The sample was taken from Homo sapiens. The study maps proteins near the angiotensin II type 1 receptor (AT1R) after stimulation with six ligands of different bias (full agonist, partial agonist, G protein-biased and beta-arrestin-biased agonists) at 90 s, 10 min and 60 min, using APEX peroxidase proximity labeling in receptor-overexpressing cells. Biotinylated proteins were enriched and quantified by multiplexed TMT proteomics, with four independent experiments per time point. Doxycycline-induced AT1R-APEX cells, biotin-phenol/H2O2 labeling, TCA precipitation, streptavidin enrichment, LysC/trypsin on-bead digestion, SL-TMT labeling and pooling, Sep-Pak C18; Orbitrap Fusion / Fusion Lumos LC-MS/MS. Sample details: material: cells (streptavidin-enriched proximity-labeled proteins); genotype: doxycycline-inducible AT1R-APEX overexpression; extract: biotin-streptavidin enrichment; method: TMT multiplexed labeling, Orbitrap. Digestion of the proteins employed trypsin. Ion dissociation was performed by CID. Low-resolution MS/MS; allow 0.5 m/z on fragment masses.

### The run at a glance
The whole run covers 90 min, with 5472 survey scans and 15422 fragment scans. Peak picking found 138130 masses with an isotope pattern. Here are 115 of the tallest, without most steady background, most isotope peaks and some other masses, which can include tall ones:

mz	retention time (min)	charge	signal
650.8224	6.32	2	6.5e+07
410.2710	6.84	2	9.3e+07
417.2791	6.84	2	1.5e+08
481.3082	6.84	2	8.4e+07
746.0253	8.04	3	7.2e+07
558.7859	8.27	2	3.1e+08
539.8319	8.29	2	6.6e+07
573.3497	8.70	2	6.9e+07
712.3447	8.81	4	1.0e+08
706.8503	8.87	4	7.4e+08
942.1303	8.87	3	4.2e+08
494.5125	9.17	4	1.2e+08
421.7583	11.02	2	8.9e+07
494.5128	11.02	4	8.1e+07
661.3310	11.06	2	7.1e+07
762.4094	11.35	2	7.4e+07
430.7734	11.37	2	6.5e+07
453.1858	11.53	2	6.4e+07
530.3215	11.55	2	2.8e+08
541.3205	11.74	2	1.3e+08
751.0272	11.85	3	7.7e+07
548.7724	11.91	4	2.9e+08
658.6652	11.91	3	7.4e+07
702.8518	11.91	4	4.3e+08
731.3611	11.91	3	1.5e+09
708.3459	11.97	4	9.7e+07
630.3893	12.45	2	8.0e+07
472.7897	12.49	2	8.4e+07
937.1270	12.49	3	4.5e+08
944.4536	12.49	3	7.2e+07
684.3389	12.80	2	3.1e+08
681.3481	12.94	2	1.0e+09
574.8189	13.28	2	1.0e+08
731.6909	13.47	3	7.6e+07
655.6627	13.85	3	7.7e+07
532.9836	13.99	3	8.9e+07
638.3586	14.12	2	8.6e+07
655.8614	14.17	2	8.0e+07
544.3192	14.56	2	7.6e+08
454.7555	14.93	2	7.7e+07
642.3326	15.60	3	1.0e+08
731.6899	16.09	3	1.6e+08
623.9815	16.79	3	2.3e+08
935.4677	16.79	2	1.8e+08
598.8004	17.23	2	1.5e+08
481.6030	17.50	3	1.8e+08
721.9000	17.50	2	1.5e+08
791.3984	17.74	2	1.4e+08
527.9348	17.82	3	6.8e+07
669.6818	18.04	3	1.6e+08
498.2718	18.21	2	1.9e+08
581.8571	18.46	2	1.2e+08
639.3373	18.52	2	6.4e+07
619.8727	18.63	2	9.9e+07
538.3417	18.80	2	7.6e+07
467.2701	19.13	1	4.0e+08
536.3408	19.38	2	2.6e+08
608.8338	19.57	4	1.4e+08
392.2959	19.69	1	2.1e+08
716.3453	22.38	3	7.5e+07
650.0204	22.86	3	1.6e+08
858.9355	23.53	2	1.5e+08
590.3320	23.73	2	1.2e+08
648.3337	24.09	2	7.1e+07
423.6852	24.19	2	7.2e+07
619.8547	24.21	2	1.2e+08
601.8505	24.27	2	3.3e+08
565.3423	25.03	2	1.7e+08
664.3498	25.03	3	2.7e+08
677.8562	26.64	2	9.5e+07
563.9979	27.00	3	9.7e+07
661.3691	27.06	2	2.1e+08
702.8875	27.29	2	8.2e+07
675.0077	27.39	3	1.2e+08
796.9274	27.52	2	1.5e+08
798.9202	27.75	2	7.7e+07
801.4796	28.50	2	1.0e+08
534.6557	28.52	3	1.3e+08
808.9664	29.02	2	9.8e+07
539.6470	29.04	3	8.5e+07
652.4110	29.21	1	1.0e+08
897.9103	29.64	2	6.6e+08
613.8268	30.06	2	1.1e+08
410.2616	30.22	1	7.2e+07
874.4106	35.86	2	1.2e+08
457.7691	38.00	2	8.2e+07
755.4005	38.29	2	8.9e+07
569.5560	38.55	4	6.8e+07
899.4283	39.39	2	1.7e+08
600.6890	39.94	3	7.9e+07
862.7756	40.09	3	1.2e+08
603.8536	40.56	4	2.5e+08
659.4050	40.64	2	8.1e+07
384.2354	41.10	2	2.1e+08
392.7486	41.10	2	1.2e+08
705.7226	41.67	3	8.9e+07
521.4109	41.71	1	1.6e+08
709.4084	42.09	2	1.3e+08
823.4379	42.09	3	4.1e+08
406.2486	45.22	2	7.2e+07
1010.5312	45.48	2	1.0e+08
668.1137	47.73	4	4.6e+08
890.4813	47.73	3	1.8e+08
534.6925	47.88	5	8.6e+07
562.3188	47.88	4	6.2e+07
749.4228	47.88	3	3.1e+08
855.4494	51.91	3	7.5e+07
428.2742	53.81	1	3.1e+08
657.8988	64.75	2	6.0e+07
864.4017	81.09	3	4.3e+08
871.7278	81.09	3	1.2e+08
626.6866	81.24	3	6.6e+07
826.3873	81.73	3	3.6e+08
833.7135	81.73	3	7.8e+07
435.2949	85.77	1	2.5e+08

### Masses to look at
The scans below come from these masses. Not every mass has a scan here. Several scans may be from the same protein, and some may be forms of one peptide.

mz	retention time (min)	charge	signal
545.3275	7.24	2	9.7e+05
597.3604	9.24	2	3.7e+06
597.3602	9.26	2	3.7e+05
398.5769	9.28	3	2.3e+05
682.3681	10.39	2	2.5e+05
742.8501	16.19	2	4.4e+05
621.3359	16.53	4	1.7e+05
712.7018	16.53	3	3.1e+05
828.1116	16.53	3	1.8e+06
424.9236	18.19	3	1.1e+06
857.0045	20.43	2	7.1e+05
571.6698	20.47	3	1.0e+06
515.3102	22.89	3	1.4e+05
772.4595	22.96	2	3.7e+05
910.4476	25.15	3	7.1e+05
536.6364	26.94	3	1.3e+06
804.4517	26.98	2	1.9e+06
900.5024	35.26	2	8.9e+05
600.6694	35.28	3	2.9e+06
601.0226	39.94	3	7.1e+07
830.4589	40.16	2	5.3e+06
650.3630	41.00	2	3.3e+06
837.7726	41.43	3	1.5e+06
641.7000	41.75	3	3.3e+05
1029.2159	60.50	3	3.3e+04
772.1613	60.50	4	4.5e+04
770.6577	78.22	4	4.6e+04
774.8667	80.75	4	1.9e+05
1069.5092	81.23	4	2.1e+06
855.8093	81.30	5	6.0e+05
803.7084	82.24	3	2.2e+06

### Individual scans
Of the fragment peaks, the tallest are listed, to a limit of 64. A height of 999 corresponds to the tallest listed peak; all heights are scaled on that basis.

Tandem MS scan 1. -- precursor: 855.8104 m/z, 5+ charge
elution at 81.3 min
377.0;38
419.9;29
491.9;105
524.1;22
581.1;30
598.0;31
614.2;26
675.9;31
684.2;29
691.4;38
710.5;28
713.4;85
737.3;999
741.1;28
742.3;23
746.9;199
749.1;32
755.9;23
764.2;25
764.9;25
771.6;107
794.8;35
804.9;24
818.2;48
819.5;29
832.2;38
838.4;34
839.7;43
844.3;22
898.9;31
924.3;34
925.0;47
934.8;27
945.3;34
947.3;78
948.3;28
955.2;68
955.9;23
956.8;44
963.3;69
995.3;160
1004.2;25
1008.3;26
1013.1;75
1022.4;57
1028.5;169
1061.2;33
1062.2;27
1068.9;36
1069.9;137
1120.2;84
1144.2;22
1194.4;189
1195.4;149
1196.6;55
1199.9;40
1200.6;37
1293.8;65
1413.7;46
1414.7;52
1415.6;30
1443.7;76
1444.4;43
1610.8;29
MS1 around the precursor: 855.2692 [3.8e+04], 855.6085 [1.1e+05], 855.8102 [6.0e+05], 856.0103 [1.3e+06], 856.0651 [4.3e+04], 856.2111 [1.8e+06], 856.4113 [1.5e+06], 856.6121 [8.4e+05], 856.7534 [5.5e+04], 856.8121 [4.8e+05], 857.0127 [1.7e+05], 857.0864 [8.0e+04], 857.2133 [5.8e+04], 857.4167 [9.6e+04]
Putative IDs: {"[+229.1629]-APPPVFYNK[+229.1629]PPEIDITC[+57.0215]WDADPVPEEEEGFEGGD": "90%"}
From: Drebrin (DBN1, Q16643)
Fragment annotation: b9++ (737.3) | y11 (1194.4) | y11 isotope (1195.4) | b13++ (955.2) | b17++ (1199.9) | y4 (377.0) | b5 (691.4) | b6 (838.4) | y6 (581.1) | y5 (524.1)

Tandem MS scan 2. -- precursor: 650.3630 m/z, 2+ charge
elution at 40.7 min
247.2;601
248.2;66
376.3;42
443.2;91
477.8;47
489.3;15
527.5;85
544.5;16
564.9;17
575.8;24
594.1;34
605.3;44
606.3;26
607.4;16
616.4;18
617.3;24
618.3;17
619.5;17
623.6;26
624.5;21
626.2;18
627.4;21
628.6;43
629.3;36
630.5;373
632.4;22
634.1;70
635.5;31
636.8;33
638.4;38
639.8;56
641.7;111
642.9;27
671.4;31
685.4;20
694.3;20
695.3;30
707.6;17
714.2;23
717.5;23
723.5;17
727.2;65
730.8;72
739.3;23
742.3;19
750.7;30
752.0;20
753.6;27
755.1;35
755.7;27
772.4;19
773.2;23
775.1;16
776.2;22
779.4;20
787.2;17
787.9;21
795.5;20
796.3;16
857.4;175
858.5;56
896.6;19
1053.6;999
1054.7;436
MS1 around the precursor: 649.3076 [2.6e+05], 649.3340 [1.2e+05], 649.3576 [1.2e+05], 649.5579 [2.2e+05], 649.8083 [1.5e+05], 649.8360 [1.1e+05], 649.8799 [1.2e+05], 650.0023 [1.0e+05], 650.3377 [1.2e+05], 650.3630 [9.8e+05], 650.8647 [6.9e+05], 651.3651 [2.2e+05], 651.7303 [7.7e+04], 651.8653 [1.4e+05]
Putative IDs: {"[+229.1629]-VQLTGEPVPM": "30%", "anything else": "70%"}
From: Poliovirus receptor (PVR, P15151), if the peptide is right
Fragment annotation: b8 (1053.6) | y2 (247.2) | b8 isotope (1054.7) | b6 (857.4) | y4 (443.2) | b6 isotope (858.5) | y6 (629.3) | b4 (671.4)

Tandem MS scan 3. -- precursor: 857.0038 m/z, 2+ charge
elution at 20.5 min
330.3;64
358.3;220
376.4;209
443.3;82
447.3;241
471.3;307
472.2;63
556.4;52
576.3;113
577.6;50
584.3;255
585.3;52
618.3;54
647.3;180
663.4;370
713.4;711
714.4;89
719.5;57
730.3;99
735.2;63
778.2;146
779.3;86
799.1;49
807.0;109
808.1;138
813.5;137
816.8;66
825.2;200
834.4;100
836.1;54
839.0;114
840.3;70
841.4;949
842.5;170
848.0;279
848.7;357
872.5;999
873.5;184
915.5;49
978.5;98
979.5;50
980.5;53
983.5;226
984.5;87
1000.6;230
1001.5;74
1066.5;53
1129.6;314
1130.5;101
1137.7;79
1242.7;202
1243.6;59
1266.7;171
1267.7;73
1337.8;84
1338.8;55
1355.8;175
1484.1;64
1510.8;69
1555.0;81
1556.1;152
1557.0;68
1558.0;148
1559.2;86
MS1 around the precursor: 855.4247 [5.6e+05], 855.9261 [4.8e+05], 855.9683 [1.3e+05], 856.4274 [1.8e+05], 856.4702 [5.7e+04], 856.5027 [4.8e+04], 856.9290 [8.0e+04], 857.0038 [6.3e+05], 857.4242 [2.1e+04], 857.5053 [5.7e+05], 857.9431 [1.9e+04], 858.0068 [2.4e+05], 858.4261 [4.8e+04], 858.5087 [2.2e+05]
Putative IDs: {"[+229.1629]-QLLEQPQAEAK[+229.1629]": "99%"}
From: Dystrophin (DMD, P11532)
Fragment annotation: y6 (872.5) | b5 (841.4) | b4 (713.4) | y8 (1129.6) | b2 (471.3) | prec-H2O++ (848.0) | b3 (584.3) | y2 (447.3) | y7 (1000.6) | y7-NH3 (983.5) | b1 (358.3) | y1 (376.4) | y9 (1242.7) | y6 isotope (873.5) | y4 (647.3) | y10 (1355.8) | b9 (1266.7) | b5 isotope (842.5) | a5 (813.5) | y3 (576.3) | y8 isotope (1130.5) | b4 isotope (714.4) | y7-NH3 isotope (984.5) | b10 or y10-H2O (1337.8) | a2 (443.3) | b8 (1137.7) | y7 isotope (1001.5) | b9 isotope (1267.7) | a1 (330.3) | b2 isotope (472.2) | y9 isotope (1243.6) | b7 (1066.5) | b3 isotope (585.3) | a3 (556.4)

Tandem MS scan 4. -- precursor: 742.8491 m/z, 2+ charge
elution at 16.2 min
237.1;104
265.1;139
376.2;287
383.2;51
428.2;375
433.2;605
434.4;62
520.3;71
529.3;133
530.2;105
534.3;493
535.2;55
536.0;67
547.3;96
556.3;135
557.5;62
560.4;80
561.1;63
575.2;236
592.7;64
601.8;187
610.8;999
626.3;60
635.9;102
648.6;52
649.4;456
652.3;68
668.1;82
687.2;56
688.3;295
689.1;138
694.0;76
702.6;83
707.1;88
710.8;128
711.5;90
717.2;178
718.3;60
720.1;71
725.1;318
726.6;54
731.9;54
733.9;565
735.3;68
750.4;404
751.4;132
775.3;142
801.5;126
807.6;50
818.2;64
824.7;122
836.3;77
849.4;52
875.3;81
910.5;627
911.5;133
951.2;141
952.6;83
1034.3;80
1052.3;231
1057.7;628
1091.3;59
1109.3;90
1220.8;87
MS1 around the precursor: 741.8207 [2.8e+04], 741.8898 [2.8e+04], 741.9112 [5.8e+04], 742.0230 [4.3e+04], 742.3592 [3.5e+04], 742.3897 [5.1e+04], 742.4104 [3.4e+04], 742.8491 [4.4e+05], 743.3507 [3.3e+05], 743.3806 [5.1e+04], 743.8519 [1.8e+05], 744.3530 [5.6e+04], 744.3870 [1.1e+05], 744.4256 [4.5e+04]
Putative IDs: {"TYYFC[+57.0215]TDTGK[+229.1629]": "99%"}
From: Pleckstrin homology domain-containing family A member 5 (PLEKHA5, Q9HAU0)
Fragment annotation: y8++ (610.8) | y7 (1057.7) | y6 (910.5) | y2 (433.2) | prec-H2O++ (733.9) | y3 (534.3) | y4 (649.4) | y5 (750.4) | b3 (428.2) | y1 (376.2) | b4 (575.2) | b8 (1052.3) | y8-H2O++ (601.8) | b5-H2O (717.2) | b7 (951.2) | b2 (265.1) | y6 isotope (911.5) | y7++ (529.3) | y5 isotope (751.4) | a2 (237.1) | a4 (547.3) | b9 (1109.3) | b8-H2O (1034.3) | b6 (836.3) | y7-H2O++ (520.3) | b5 (735.3) | b6-H2O (818.2) | y2 isotope (434.4) | b5-H2O isotope (718.3) | b9-H2O (1091.3) | y3 isotope (535.2)

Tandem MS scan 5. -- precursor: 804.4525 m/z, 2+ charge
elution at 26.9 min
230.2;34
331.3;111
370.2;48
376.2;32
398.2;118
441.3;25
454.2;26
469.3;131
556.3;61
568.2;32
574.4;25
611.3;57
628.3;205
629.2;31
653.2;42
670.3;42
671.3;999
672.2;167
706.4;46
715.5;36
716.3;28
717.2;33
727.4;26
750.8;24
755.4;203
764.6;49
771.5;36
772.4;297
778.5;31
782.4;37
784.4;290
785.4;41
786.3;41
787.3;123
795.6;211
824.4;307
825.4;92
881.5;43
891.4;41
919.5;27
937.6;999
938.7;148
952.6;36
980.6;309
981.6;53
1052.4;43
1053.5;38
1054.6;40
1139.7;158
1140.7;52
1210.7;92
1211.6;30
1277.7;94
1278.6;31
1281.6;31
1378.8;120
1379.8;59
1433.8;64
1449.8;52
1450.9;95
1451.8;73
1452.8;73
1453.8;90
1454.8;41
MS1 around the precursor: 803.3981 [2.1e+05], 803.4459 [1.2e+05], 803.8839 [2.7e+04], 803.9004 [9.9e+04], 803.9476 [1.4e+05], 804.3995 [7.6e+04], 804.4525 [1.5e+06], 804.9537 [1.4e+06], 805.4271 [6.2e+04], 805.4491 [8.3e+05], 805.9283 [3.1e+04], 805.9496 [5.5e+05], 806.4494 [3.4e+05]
Putative IDs: {"[+229.1629]-PAASDLPVPAEGVR": "99%"}
From: Caldesmon (CALD1, Q05682)
Fragment annotation: b5 (671.3) | y9 (937.6) | b8 (980.6) | y8 (824.4) | b6 (784.4) | prec-H2O++ (795.6) | y6 (628.3) | b5 isotope (672.2) | y11 (1139.7) | y9 isotope (938.7) | b3 (469.3) | b2 (398.2) | y3 (331.3) | b11 (1277.7) | y12 (1210.7) | y8 isotope (825.4) | b13 (1433.8) | b4 (556.3) | y6-NH3 (611.3) | b8 isotope (981.6) | y11 isotope (1140.7) | a2 (370.2) | b7 (881.5) | b6 isotope (785.4) | a8 (952.6) | y13 (1281.6) | y6 isotope (629.2) | b11 isotope (1278.6) | y12 isotope (1211.6) | y9-H2O (919.5) | y7 (727.4) | a3 (441.3)

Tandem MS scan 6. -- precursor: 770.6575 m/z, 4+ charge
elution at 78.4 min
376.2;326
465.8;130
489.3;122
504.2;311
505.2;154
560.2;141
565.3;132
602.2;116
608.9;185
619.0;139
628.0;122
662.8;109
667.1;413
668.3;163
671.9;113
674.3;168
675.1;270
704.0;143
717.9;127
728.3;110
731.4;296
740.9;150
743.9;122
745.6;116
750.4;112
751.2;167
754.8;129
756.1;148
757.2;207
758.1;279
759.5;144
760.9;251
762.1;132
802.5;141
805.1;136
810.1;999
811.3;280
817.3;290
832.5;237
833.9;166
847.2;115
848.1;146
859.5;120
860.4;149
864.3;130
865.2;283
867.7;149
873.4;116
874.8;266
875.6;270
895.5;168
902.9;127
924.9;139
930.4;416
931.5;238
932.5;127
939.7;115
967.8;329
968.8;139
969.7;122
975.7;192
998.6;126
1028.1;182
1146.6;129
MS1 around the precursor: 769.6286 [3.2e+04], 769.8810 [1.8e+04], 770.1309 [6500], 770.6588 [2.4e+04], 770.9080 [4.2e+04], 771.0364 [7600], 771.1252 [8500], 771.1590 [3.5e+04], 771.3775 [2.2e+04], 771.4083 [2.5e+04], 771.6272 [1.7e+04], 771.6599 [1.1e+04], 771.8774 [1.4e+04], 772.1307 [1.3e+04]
Putative IDs: {"[+229.1629]-C[+57.0215]AVGSILSEGEESPSPELIDLYQK[+229.1629]": "99%"}
From: Testis-expressed protein 264 (TEX264, Q9Y6I9)
Fragment annotation: y12++ (810.1) | b7 (930.4) | y3 (667.1) | y15++ (967.8) | y1 (376.2) | y2 (504.2) | b12++ (731.4) | b6 (817.3) | b7 isotope (931.5) | y5 (895.5) | b3 (560.2) | b9 (1146.6)

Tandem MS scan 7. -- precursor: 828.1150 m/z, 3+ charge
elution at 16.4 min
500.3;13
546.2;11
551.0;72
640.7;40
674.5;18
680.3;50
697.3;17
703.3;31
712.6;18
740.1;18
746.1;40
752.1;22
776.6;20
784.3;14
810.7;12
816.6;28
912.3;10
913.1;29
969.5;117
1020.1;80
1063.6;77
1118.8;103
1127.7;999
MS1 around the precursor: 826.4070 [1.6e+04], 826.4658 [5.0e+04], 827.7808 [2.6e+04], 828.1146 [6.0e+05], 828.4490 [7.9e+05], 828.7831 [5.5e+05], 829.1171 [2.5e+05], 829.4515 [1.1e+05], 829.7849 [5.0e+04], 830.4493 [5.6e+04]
Putative IDs: {"[+229.1629]-SK[+229.1629]PVETPPEQNGTLTSQPN": "85%", "anything else": "15%"}
From: Synaptosomal-associated protein 29 (SNAP29, O95721)
Fragment annotation: b14++ (969.5) | b6++ (551.0) | b2 (674.5)

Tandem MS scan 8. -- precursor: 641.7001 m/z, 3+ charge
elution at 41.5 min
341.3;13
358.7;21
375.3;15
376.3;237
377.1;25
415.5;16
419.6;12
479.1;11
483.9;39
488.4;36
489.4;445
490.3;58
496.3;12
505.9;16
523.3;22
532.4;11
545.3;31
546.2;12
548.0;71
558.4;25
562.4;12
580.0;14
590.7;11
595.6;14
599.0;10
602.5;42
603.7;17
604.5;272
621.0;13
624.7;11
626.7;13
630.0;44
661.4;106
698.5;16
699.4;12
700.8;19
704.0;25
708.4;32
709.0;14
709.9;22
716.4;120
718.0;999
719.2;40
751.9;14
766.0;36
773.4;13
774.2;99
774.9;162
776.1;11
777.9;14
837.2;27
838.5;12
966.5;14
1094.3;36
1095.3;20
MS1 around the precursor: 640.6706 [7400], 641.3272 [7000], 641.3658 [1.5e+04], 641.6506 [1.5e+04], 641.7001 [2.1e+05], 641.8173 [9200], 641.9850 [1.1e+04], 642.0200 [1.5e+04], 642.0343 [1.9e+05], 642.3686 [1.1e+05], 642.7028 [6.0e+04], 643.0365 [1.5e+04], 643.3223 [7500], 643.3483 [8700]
Putative IDs: {"[+229.1629]-DTVYEEQINILK[+229.1629]": "99%"}
From: Unconventional myosin-Vb (MYO5B, Q9ULV0)
Fragment annotation: b10++ (718.0) | y2 (489.4) | b8++ (604.5) | y1 (376.3) | b11++ (774.9) | y4 (716.4) | b9++ (661.4) | b7++ (548.0) | y2 isotope (490.3) | y3 (602.5) | b6++ (483.9) | b4 (708.4) | b3 (545.3) | y1 isotope (377.1) | y4++ (358.7) | y3 isotope (603.7) | b3 isotope (546.2)

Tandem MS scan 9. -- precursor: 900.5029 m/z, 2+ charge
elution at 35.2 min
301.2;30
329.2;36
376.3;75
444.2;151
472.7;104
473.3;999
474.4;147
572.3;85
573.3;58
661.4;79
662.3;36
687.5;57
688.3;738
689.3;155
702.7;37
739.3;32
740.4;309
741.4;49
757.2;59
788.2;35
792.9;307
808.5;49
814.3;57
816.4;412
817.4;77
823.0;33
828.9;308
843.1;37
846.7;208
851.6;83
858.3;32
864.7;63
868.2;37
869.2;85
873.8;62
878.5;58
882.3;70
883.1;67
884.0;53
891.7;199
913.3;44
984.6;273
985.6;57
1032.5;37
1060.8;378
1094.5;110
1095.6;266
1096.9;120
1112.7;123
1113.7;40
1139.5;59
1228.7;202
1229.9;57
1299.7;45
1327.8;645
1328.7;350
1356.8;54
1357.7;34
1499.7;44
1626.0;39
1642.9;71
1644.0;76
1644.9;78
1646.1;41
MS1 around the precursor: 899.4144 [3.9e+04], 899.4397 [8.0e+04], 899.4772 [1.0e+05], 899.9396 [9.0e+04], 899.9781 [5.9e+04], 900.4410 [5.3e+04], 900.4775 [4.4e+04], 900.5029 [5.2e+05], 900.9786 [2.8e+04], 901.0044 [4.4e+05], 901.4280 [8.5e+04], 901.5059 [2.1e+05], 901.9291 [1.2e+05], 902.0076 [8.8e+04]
Putative IDs: {"[+229.1629]-VDEDQPFPAVPK[+229.1629]": "99%"}
From: Beta-galactosidase (lacZ, P00722, Escherichia coli)
Fragment annotation: y2 (473.3) | b4 (688.3) | b10 (1327.8) | b5 (816.4) | b10 isotope (1328.7) | y5 (740.4) | y7 (984.6) | y8-NH3 (1095.6) | b9 (1228.7) | prec-H2O++ (891.7) | b4 isotope (689.3) | b2 (444.2) | y2 isotope (474.4) | y8 (1112.7) | y3 (572.3) | b5 isotope (817.4) | y1 (376.3) | b8-H2O (1139.5) | b3 (573.3) | y7 isotope (985.6) | y10 (1356.8) | y5 isotope (741.4) | a10 (1299.7) | b6 (913.3) | y8 isotope (1113.7) | a7 (1032.5) | b1 (329.2) | y10 isotope (1357.7) | a1 (301.2)

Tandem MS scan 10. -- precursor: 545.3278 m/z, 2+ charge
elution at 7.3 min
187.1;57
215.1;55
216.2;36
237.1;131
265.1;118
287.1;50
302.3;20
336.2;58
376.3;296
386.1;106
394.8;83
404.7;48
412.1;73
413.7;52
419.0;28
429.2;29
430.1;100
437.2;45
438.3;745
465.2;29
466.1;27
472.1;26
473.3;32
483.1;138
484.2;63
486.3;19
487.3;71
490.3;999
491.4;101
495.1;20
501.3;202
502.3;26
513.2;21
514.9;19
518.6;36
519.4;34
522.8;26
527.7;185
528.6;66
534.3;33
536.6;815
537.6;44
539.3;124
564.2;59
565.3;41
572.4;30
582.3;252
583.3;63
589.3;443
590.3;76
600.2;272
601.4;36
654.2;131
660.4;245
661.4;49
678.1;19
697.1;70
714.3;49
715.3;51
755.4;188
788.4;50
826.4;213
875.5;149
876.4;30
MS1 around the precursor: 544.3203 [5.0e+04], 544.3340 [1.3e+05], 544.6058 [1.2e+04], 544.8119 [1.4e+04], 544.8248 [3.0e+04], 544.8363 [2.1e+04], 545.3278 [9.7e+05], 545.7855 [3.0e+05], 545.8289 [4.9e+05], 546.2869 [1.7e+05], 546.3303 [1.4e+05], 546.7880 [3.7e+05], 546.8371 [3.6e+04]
Putative IDs: {"TISQAVNK[+229.1629]": "99%"}
From: Nck-associated protein 1 (NCKAP1, Q9Y2A7)
Fragment annotation: y2 (490.3) | prec-H2O++ (536.6) | y6++ (438.3) | y3 (589.3) | y1 (376.3) | b6 (600.2) | b6-H2O (582.3) | y4 (660.4) | b5 (501.3) | y6 (875.5) | b5-H2O (483.1) | y2 isotope (491.4) | b4 (430.1) | y5++ (394.8) | y3 isotope (590.3) | b4-H2O (412.1) | a2 (187.1) | b2 (215.1) | y5 (788.4) | b7 (714.3) | y4 isotope (661.4) | b6 isotope (601.4) | y6 isotope (876.4) | b5 isotope (502.3)

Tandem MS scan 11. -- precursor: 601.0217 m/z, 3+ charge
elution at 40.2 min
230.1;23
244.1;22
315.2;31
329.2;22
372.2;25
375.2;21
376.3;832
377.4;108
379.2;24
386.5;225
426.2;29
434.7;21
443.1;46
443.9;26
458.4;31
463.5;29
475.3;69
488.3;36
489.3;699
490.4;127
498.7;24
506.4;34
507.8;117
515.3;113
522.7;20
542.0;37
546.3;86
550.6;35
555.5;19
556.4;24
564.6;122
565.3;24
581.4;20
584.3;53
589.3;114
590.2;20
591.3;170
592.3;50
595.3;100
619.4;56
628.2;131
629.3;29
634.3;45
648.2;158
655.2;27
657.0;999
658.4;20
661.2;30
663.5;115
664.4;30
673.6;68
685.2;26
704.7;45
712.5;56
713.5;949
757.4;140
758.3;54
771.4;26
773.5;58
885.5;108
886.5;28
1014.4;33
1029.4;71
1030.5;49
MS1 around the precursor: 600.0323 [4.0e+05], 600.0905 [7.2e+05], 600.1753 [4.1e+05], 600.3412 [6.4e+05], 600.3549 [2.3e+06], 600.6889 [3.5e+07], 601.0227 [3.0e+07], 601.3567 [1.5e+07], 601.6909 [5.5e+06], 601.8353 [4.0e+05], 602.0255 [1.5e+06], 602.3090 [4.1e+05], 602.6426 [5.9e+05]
Putative IDs: {"[+229.1629]-VADLEQENALLK[+229.1629]": "99%"}
From: Unconventional myosin-Vb (MYO5B, Q9ULV0)
Fragment annotation: b10++ (657.0) | b11++ (713.5) | y1 (376.3) | y2 (489.3) | b9-H2O++ (591.3) | b5 (757.4) | b4 (628.2) | y2 isotope (490.4) | b8++ (564.6) | b7++ (507.8) | b3 (515.3) | y1 isotope (377.4) | b6 (885.5) | prec-H2O+++ (595.3) | y4 (673.6) | b5 isotope (758.3) | b4 isotope (629.3) | b6 isotope (886.5) | a2 (372.2) | b1 (329.2)

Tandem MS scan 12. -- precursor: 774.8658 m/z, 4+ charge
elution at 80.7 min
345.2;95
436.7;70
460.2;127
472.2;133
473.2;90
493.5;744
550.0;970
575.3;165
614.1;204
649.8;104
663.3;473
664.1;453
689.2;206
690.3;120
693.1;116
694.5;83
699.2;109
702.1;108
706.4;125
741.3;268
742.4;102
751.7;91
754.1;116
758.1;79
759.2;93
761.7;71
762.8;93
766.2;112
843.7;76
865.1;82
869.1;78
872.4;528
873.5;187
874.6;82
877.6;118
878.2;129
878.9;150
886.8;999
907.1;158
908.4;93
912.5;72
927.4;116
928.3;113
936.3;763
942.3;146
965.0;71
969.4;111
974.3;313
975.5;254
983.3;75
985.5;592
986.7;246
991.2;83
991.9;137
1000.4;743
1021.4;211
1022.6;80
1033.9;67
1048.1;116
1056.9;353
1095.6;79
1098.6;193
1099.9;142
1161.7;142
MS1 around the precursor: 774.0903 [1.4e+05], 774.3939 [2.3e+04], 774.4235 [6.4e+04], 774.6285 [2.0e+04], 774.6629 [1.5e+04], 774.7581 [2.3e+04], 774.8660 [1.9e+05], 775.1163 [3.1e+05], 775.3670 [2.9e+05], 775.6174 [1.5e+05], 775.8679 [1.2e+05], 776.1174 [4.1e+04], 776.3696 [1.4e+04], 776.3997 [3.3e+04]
Putative IDs: {"[+229.1629]-IEPGDMLLQVNDMNFENMSNDDAVR": "99%"}
From: Segment polarity protein dishevelled homolog DVL-2 (DVL2, O14641)
Fragment annotation: y15++ (886.8) | y16++ (936.3) | b7 (985.5) | b6 (872.4) | b10++ (663.3) | y18++ (1056.9) | b15++ (974.3) | b5 (741.3) | b7 isotope (986.7) | y9 (1021.4) | y6 (689.2) | b8 (1098.6) | b6 isotope (873.5) | y5 (575.3) | b2 (472.2) | y4 (460.2) | y12++ (706.4) | y6 isotope (690.3) | b5 isotope (742.4) | y3 (345.2) | y9 isotope (1022.6) | b17++ (1095.6) | b13++ (843.7) | b15-H2O++ (965.0) | b6++ (436.7)

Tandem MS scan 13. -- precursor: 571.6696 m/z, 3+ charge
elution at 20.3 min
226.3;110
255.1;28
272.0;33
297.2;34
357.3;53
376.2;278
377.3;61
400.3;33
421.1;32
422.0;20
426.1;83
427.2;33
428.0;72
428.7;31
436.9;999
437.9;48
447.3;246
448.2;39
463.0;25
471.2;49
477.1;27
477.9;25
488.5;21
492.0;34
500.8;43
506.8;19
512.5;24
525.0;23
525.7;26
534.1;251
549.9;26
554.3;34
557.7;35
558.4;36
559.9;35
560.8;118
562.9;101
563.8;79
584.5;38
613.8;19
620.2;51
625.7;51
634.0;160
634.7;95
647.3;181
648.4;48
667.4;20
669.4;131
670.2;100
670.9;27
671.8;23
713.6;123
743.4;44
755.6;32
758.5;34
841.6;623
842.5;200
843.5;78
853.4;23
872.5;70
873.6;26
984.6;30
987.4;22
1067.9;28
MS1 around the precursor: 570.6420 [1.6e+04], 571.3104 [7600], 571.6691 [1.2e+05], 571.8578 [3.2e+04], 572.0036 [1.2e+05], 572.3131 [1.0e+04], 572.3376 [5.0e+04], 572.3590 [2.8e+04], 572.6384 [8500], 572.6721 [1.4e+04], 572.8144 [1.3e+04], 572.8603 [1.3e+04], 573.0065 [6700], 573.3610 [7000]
The same neutral mass as scan 3, in a different charge state and at about the same time. The peaks in common include scan 3's b2, b3, b4, b5, y1, y2, y4 and y6.
Putative IDs: {"[+229.1629]-QLLEQPQAEAK[+229.1629]": "99%"}
From: Dystrophin (DMD, P11532)
Fragment annotation: y6++ (436.9) | b5 (841.6) | y1 (376.2) | b7++ (534.1) | y2 (447.3) | b5 isotope (842.5) | y4 (647.3) | b9++ (634.0) | b10++ or y10-H2O++ (669.4) | b4 (713.6) | b8-H2O++ or b8-NH3++ (560.8) | y6 (872.5) | y1 isotope (377.3) | b2 (471.2) | y4 isotope (648.4) | y7++ (500.8) | y2 isotope (448.2) | b3 (584.5) | y3-H2O (558.4) | y6 isotope (873.6)

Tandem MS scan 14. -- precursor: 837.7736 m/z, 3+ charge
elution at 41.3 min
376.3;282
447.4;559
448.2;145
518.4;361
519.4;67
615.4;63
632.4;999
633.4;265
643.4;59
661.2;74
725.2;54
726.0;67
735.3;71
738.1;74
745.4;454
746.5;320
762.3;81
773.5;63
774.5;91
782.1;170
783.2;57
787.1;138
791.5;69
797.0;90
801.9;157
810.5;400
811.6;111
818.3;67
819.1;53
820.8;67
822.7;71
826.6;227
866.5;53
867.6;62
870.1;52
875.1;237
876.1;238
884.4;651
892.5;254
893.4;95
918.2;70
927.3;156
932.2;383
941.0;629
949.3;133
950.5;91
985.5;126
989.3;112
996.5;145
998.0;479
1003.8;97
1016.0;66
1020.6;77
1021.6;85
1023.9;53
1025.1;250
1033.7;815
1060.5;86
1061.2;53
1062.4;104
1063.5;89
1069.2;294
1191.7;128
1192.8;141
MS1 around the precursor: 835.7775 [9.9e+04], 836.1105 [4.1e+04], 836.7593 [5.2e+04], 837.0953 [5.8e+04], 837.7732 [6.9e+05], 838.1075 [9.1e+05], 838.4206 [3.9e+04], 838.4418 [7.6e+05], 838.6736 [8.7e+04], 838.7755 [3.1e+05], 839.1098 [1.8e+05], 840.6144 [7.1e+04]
Putative IDs: not identified

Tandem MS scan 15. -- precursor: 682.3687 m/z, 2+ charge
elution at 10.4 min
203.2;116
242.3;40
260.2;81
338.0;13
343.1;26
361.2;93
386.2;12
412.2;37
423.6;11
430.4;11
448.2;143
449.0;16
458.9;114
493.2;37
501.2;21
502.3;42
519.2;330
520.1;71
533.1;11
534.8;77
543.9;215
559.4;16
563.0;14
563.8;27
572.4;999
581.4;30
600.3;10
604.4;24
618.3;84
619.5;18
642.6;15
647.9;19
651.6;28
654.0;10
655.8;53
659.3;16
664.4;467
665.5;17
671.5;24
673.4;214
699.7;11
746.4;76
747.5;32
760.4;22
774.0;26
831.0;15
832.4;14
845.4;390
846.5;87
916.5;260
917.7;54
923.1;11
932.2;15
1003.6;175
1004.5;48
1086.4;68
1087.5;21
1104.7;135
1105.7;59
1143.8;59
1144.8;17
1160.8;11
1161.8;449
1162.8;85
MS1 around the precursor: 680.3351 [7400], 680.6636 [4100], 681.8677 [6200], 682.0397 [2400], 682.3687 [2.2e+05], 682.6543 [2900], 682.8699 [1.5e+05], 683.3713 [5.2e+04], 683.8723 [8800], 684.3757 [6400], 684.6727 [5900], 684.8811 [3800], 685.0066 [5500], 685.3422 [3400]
Putative IDs: {"[+229.1629]-TTTAAAVASTGPS": "99%"}
From: Microtubule-associated protein 4 (MAP4, P27816)
Fragment annotation: b11 (1161.8) | b7 (845.4) | y6 (519.2) | b8 (916.5) | prec-H2O++ (673.4) | b9 (1003.6) | y5 (448.2) | b10 (1104.7) | y2 (203.2) | y4 (361.2) | b7 isotope (846.5) | b11 isotope (1162.8) | y7 (618.3) | y3 (260.2) | b6 (746.4) | y6 isotope (520.1) | b10 isotope (1105.7) | b8 isotope (917.7) | b9 isotope (1004.5) | b6 isotope (747.5) | y4-H2O (343.1) | y8-H2O (671.5) | b4 (604.4) | y9 (760.4) | y6-H2O (501.2) | y7 isotope (619.5)

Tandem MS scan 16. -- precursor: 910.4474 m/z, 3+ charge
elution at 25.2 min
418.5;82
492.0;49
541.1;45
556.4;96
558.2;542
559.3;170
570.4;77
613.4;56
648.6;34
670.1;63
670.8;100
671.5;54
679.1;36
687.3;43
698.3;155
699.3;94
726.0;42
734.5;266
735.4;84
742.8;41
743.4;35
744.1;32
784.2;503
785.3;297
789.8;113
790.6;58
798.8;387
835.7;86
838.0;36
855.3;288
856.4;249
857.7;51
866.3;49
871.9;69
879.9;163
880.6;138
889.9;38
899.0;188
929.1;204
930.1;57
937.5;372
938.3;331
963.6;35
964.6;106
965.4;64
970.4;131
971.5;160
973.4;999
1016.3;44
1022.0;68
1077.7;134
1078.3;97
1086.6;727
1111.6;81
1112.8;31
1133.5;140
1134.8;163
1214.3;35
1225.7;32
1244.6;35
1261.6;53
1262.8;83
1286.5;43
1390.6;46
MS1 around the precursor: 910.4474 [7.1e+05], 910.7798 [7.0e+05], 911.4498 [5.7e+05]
Putative IDs: {"[+229.1629]-NIIQHFENN[+0.9840]QQYDAPEPGTQR": "35%", "[+229.1629]-NIIQHFENNQ[+0.9840]QYDAPEPGTQR": "25%", "[+229.1629]-NIIQHFENNQQ[+0.9840]YDAPEPGTQR": "25%", "[+229.1629]-NIIQHFENNQQYDAPEPGTQR picked at isotope +1": "10%"}
From: Rho guanine nucleotide exchange factor 11 (ARHGEF11, O15085)
Fragment annotation (first sequence): b14++ (973.4) | b16++ (1086.6) | y5 (558.2) | y7 (784.2) | b11++ (798.8) | b13++ (937.5) | y7 isotope (785.3) | y8 (855.3) | b13-H2O++ (929.1) | y5 isotope (559.3) | b17++ (1134.8) | b4 (698.3) | y10 (1133.5) | b12++ (880.6) | b16-H2O++ (1077.7) | y9 (970.4) | b11-H2O++ (789.8) | b6-H2O or b14-H2O++ (964.6) | b9++ (670.8) | b7++ (556.4) | b5 (835.7) | b5++ (418.5) | b7 (1111.6) | b3 (570.4) | b15++ (1022.0) | b8++ (613.4) | y11 (1261.6) | y17++ (1016.3) | y6 (687.3) | b19++ (1214.3) | b8 (1225.7) | b7 isotope (1112.8)

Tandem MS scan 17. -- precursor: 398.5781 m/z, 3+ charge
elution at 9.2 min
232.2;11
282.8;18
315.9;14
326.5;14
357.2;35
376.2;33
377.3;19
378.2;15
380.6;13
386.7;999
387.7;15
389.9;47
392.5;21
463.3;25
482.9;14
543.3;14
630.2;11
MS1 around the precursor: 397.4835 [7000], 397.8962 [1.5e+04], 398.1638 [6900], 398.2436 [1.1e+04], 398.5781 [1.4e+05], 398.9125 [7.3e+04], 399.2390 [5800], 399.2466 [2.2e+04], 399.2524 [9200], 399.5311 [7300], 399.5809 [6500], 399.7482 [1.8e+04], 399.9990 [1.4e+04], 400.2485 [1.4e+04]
Putative IDs: {"[+229.1629]-EAISTSK[+229.1629]": "90%"}
From: Synaptosomal-associated protein 29 (SNAP29, O95721)
Fragment annotation: b5-H2O++ (357.2) | y1 (376.2) | y2 (463.3) | prec-H2O+++ (392.5)

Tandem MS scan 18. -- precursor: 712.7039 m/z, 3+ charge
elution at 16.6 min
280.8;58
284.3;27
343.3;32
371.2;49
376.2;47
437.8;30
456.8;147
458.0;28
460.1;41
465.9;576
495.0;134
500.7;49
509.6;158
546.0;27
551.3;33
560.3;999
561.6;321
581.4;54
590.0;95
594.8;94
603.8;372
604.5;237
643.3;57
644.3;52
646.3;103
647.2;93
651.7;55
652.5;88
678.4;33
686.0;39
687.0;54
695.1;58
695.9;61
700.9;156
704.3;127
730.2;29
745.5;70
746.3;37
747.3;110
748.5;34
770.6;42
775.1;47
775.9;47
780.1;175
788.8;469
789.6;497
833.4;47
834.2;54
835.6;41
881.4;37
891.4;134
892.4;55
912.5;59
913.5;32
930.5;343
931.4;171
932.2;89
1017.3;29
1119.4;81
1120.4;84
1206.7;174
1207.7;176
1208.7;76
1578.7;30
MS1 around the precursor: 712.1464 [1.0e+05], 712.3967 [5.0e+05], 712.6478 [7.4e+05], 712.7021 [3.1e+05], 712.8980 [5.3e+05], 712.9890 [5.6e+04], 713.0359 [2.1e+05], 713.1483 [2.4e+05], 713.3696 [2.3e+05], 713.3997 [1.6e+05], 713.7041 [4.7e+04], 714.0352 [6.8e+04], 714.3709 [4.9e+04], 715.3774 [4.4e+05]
Putative IDs: {"[+229.1629]-TESVTSGPMSPEGSPSK[+229.1629]": "99%"}
From: Beta-adducin (ADD2, P35612)
Fragment annotation: y3 (560.3) | y7++ (465.9) | b14++ (788.8) | b10++ (603.8) | y7 (930.5) | b10 (1206.7) | y7 isotope (931.4) | y8++ (509.6) | b7 (891.4) | b8++ (495.0) | y5 (704.3) | b5 (747.3) | b4 (646.3) | b10-H2O++ (594.8) | b11++ (652.5) | b9 (1119.4) | b13++ (745.5) | y7-H2O (912.5) | y3++ (280.8) | y11++ (651.7) | b7 isotope (892.4) | y1 (376.2) | y6 (833.4) | b2 (460.1) | b9-H2O++ (551.3) | y7-H2O isotope (913.5)

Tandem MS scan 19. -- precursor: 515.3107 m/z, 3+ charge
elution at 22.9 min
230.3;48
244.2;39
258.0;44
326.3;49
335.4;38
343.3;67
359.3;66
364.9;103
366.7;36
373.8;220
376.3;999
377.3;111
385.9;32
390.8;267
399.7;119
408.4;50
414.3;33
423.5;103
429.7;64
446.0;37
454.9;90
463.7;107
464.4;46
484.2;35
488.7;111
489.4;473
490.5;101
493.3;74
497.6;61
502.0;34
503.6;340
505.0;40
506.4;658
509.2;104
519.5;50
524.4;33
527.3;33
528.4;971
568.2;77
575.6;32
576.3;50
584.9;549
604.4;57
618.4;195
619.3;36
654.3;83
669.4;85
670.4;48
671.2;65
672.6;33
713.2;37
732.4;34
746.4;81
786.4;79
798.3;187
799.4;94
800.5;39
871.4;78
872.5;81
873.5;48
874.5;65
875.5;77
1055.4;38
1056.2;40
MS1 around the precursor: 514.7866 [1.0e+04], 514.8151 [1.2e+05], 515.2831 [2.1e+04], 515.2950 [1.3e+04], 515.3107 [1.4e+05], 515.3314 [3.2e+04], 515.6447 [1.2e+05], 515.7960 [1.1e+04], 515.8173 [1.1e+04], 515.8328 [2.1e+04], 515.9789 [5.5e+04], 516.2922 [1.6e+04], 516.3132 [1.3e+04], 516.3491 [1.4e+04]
Putative IDs: {"[+229.1629]-LPQTEQELK[+229.1629]": "99%"}
From: Structural maintenance of chromosomes protein 4 (SMC4, Q9NTJ3)
Fragment annotation: y1 (376.3) | b7++ (528.4) | b8++ (584.9) | y2 (489.4) | b5-H2O++ (390.8) | y4++ (373.8) | y3 (618.4) | b5 (798.3) | b5++ (399.7) | y1 isotope (377.3) | y6++ (488.7) | b6++ (463.7) | y4-H2O++ (364.9) | y2 isotope (490.5) | b5 isotope (799.4) | b6-H2O++ (454.9) | b4 (669.4) | y4 (746.4) | y5 (875.5) | b1 (343.3) | y1-NH3 (359.3) | b4 isotope (670.4) | b4++ (335.4) | b7 (1055.4) | y3 isotope (619.3)

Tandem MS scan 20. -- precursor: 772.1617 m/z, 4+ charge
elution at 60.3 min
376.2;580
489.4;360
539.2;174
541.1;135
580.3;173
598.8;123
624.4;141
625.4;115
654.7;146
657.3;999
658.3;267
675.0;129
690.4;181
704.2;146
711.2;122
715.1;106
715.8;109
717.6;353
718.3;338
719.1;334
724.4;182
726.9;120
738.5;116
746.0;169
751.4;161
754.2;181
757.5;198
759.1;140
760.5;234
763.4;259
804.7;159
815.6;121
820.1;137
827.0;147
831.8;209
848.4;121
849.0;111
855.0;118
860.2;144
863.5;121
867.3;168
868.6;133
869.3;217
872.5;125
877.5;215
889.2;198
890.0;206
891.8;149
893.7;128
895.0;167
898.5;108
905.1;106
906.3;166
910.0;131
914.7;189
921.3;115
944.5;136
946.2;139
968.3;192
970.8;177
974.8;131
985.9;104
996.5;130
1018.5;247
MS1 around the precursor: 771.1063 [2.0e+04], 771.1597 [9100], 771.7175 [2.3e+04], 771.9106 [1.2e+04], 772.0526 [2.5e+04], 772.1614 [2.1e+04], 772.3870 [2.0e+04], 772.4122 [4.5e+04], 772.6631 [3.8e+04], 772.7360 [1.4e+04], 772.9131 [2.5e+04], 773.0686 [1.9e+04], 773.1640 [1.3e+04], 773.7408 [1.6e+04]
Putative IDs: {"[+229.1629]-VQAEPPQTDIDLDPNADLAYNSLK[+229.1629]": "90%"}
From: Unconventional myosin-Vb (MYO5B, Q9ULV0)
Fragment annotation: b4 (657.3) | y1 (376.2) | y2 (489.4) | y11++ (718.3) | b4 isotope (658.3) | y13++ (831.8) | y4 (690.4) | y15++ (946.2)

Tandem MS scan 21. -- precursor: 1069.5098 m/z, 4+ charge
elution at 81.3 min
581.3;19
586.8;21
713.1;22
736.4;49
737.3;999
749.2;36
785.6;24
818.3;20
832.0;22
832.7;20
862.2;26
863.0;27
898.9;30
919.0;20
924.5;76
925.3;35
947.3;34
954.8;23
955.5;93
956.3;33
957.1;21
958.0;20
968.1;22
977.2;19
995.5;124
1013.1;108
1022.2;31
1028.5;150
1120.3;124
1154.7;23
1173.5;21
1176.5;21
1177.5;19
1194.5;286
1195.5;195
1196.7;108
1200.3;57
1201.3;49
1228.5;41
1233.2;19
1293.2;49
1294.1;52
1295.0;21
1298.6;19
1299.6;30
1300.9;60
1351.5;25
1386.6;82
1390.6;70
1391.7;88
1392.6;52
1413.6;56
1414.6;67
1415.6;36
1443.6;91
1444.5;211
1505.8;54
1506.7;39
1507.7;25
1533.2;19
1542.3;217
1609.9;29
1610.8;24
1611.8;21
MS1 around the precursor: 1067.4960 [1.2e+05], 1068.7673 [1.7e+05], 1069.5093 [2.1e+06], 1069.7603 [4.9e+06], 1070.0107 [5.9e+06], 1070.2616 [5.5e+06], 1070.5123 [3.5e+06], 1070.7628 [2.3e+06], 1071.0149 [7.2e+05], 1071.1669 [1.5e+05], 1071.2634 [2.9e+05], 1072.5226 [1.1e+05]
The same neutral mass as scan 1, at another charge and at about the same time. The peaks in common include that scan's b9++, b13++, y6 and y11.
Putative IDs: {"[+229.1629]-APPPVFYNK[+229.1629]PPEIDITC[+57.0215]WDADPVPEEEEGFEGGD": "90%"}
From: Drebrin (DBN1, Q16643)
Fragment annotation: b9++ (737.3) | y11 (1194.5) | y11 isotope (1195.5) | b14++ (1013.1) | b13++ (955.5) | b21++ (1443.6) | y13 (1390.6) | y14 (1505.8) | y14 isotope (1506.7) | b10++ (785.6) | y11-H2O (1176.5) | y6 (581.3) | y11-H2O isotope (1177.5)

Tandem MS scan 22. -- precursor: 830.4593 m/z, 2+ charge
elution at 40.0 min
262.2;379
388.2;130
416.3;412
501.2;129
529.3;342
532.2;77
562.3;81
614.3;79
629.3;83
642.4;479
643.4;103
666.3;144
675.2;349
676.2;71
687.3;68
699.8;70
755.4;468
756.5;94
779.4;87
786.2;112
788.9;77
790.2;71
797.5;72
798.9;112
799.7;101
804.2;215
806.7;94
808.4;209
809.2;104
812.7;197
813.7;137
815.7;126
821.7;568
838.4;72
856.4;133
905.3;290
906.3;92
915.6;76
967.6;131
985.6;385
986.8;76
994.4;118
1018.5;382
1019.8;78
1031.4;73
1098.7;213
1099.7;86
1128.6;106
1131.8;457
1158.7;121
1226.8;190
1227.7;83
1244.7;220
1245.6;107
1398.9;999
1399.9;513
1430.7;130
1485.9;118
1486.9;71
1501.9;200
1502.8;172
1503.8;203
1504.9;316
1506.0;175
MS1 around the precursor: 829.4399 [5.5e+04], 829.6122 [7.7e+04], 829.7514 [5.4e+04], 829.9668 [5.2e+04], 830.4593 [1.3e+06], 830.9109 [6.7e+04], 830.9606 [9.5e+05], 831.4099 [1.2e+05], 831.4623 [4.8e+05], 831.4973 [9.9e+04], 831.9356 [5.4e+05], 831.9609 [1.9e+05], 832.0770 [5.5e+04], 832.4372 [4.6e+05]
Putative IDs: {"[+229.1629]-GEILLTELQGDSR": "99%"}
From: Serine/threonine-protein kinase N2 (PKN2, Q16513)
Fragment annotation: b11 (1398.9) | prec-H2O++ (821.7) | b11 isotope (1399.9) | b4 (642.4) | b5 (755.4) | y10 (1131.8) | b2 (416.3) | b7 (985.6) | y9 (1018.5) | y2 (262.2) | y6 (675.2) | b3 (529.3) | y8 (905.3) | y11 (1244.7) | y7 (804.2) | b8 (1098.7) | b9 (1226.8) | b6 (856.4) | b7-H2O (967.6) | a2 (388.2) | a3 (501.2) | b12 (1485.9) | y11 isotope (1245.6) | b4 isotope (643.4) | b5 isotope (756.5) | y8 isotope (906.3) | b8 isotope (1099.7) | b9 isotope (1227.7) | y5 (562.3) | a4 (614.3) | b6-H2O (838.4) | y6 isotope (676.2) | b12 isotope (1486.9) | y12++ (687.3)

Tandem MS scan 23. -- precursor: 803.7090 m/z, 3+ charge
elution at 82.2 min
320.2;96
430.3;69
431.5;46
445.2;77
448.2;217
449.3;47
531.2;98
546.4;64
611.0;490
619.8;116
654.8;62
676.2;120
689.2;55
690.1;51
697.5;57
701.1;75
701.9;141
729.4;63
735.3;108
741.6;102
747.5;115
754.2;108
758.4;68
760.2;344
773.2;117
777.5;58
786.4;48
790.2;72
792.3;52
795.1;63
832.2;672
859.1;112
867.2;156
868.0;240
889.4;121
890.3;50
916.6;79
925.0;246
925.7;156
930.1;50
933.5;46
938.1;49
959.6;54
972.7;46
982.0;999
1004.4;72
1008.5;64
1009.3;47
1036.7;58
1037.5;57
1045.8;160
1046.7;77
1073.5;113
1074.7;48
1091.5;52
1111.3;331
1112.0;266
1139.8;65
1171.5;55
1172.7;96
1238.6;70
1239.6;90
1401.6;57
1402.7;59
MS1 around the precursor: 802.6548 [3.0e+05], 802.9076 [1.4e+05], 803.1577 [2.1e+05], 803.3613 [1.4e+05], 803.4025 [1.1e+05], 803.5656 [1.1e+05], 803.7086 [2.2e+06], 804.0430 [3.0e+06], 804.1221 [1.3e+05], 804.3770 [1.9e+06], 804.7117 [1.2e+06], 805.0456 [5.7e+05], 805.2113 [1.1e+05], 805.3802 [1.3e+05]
Putative IDs: {"[+229.1629]-ETASGDVDSFYNFADIQMGI": "90%"}
From: Protein XRP2 (RP2, O75695)
Fragment annotation: b13++ (832.2) | b10-H2O++ (611.0) | b18++ (1111.3) | b15++ (925.0) | y4 (448.2) | b17++ (1045.8) | b14++ (867.2) | b7 (889.4) | y6 (676.2) | b10++ (619.8) | y7 (747.5) | b9-H2O (1073.5) | b3 (531.2) | y3 (320.2) | b8 (1004.4) | b6 (790.2) | b10 (1238.6) | y4-H2O (430.3) | b12++ (758.4) | y9 (1008.5) | y7-H2O (729.4) | b11 isotope (1402.7) | b11 (1401.6) | y10 (1171.5) | b9 (1091.5) | b7 isotope (890.3) | y4 isotope (449.3) | y9 isotope (1009.3)

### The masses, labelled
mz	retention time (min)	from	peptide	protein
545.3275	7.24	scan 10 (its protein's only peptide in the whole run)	TISQAVNK[+229.1629]	NCKAP1 (rests on one peptide)
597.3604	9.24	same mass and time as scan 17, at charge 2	[+229.1629]-EAISTSK[+229.1629]	SNAP29
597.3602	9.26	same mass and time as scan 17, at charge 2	[+229.1629]-EAISTSK[+229.1629]	SNAP29
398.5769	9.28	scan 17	[+229.1629]-EAISTSK[+229.1629]	SNAP29
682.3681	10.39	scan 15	[+229.1629]-TTTAAAVASTGPS	MAP4
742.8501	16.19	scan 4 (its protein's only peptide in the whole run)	TYYFC[+57.0215]TDTGK[+229.1629]	PLEKHA5 (rests on one peptide)
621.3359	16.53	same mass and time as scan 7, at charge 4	[+229.1629]-SK[+229.1629]PVETPPEQNGTLTSQPN	SNAP29
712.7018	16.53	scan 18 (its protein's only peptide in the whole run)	[+229.1629]-TESVTSGPMSPEGSPSK[+229.1629]	ADD2 (rests on one peptide)
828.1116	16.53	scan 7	[+229.1629]-SK[+229.1629]PVETPPEQNGTLTSQPN	SNAP29
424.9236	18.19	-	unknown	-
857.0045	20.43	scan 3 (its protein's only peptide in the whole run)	[+229.1629]-QLLEQPQAEAK[+229.1629]	DMD (rests on one peptide)
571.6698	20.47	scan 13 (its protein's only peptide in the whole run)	[+229.1629]-QLLEQPQAEAK[+229.1629]	DMD (rests on one peptide)
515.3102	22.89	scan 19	[+229.1629]-LPQTEQELK[+229.1629]	SMC4
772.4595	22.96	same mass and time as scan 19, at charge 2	[+229.1629]-LPQTEQELK[+229.1629]	SMC4
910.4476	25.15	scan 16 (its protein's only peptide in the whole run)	[+229.1629]-NIIQHFENN[+0.9840]QQYDAPEPGTQR (modification uncertain)	ARHGEF11 (rests on one peptide)
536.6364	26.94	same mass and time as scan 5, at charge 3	[+229.1629]-PAASDLPVPAEGVR	CALD1
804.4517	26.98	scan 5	[+229.1629]-PAASDLPVPAEGVR	CALD1
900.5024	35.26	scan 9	[+229.1629]-VDEDQPFPAVPK[+229.1629]	lacZ
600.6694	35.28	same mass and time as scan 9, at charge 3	[+229.1629]-VDEDQPFPAVPK[+229.1629]	lacZ
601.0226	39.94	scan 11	[+229.1629]-VADLEQENALLK[+229.1629]	MYO5B
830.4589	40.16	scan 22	[+229.1629]-GEILLTELQGDSR	PKN2
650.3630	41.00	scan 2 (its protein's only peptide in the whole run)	[+229.1629]-VQLTGEPVPM (only a guess)	PVR, if the peptide is right (rests on one peptide)
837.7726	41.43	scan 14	unknown	-
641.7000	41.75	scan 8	[+229.1629]-DTVYEEQINILK[+229.1629]	MYO5B
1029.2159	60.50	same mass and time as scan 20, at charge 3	[+229.1629]-VQAEPPQTDIDLDPNADLAYNSLK[+229.1629]	MYO5B
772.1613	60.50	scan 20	[+229.1629]-VQAEPPQTDIDLDPNADLAYNSLK[+229.1629]	MYO5B
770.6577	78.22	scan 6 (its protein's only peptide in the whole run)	[+229.1629]-C[+57.0215]AVGSILSEGEESPSPELIDLYQK[+229.1629]	TEX264 (rests on one peptide)
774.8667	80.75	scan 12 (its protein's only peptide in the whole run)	[+229.1629]-IEPGDMLLQVNDMNFENMSNDDAVR	DVL2 (rests on one peptide)
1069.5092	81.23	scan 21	[+229.1629]-APPPVFYNK[+229.1629]PPEIDITC[+57.0215]WDADPVPEEEEGFEGGD	DBN1
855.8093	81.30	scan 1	[+229.1629]-APPPVFYNK[+229.1629]PPEIDITC[+57.0215]WDADPVPEEEEGFEGGD	DBN1
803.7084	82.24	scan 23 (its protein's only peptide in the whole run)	[+229.1629]-ETASGDVDSFYNFADIQMGI	RP2 (rests on one peptide)

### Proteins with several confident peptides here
- Scans 7 and 17: 2 peptides of Synaptosomal-associated protein 29 (SNAP29, O95721). These scans cover residues 125-143 and 148-154 of its 258 residues.
- Scans 8, 11 and 20: 3 peptides of Unconventional myosin-Vb (MYO5B, Q9ULV0). These scans cover residues 570-581, 1017-1028 and 1178-1201 of its 1848 residues.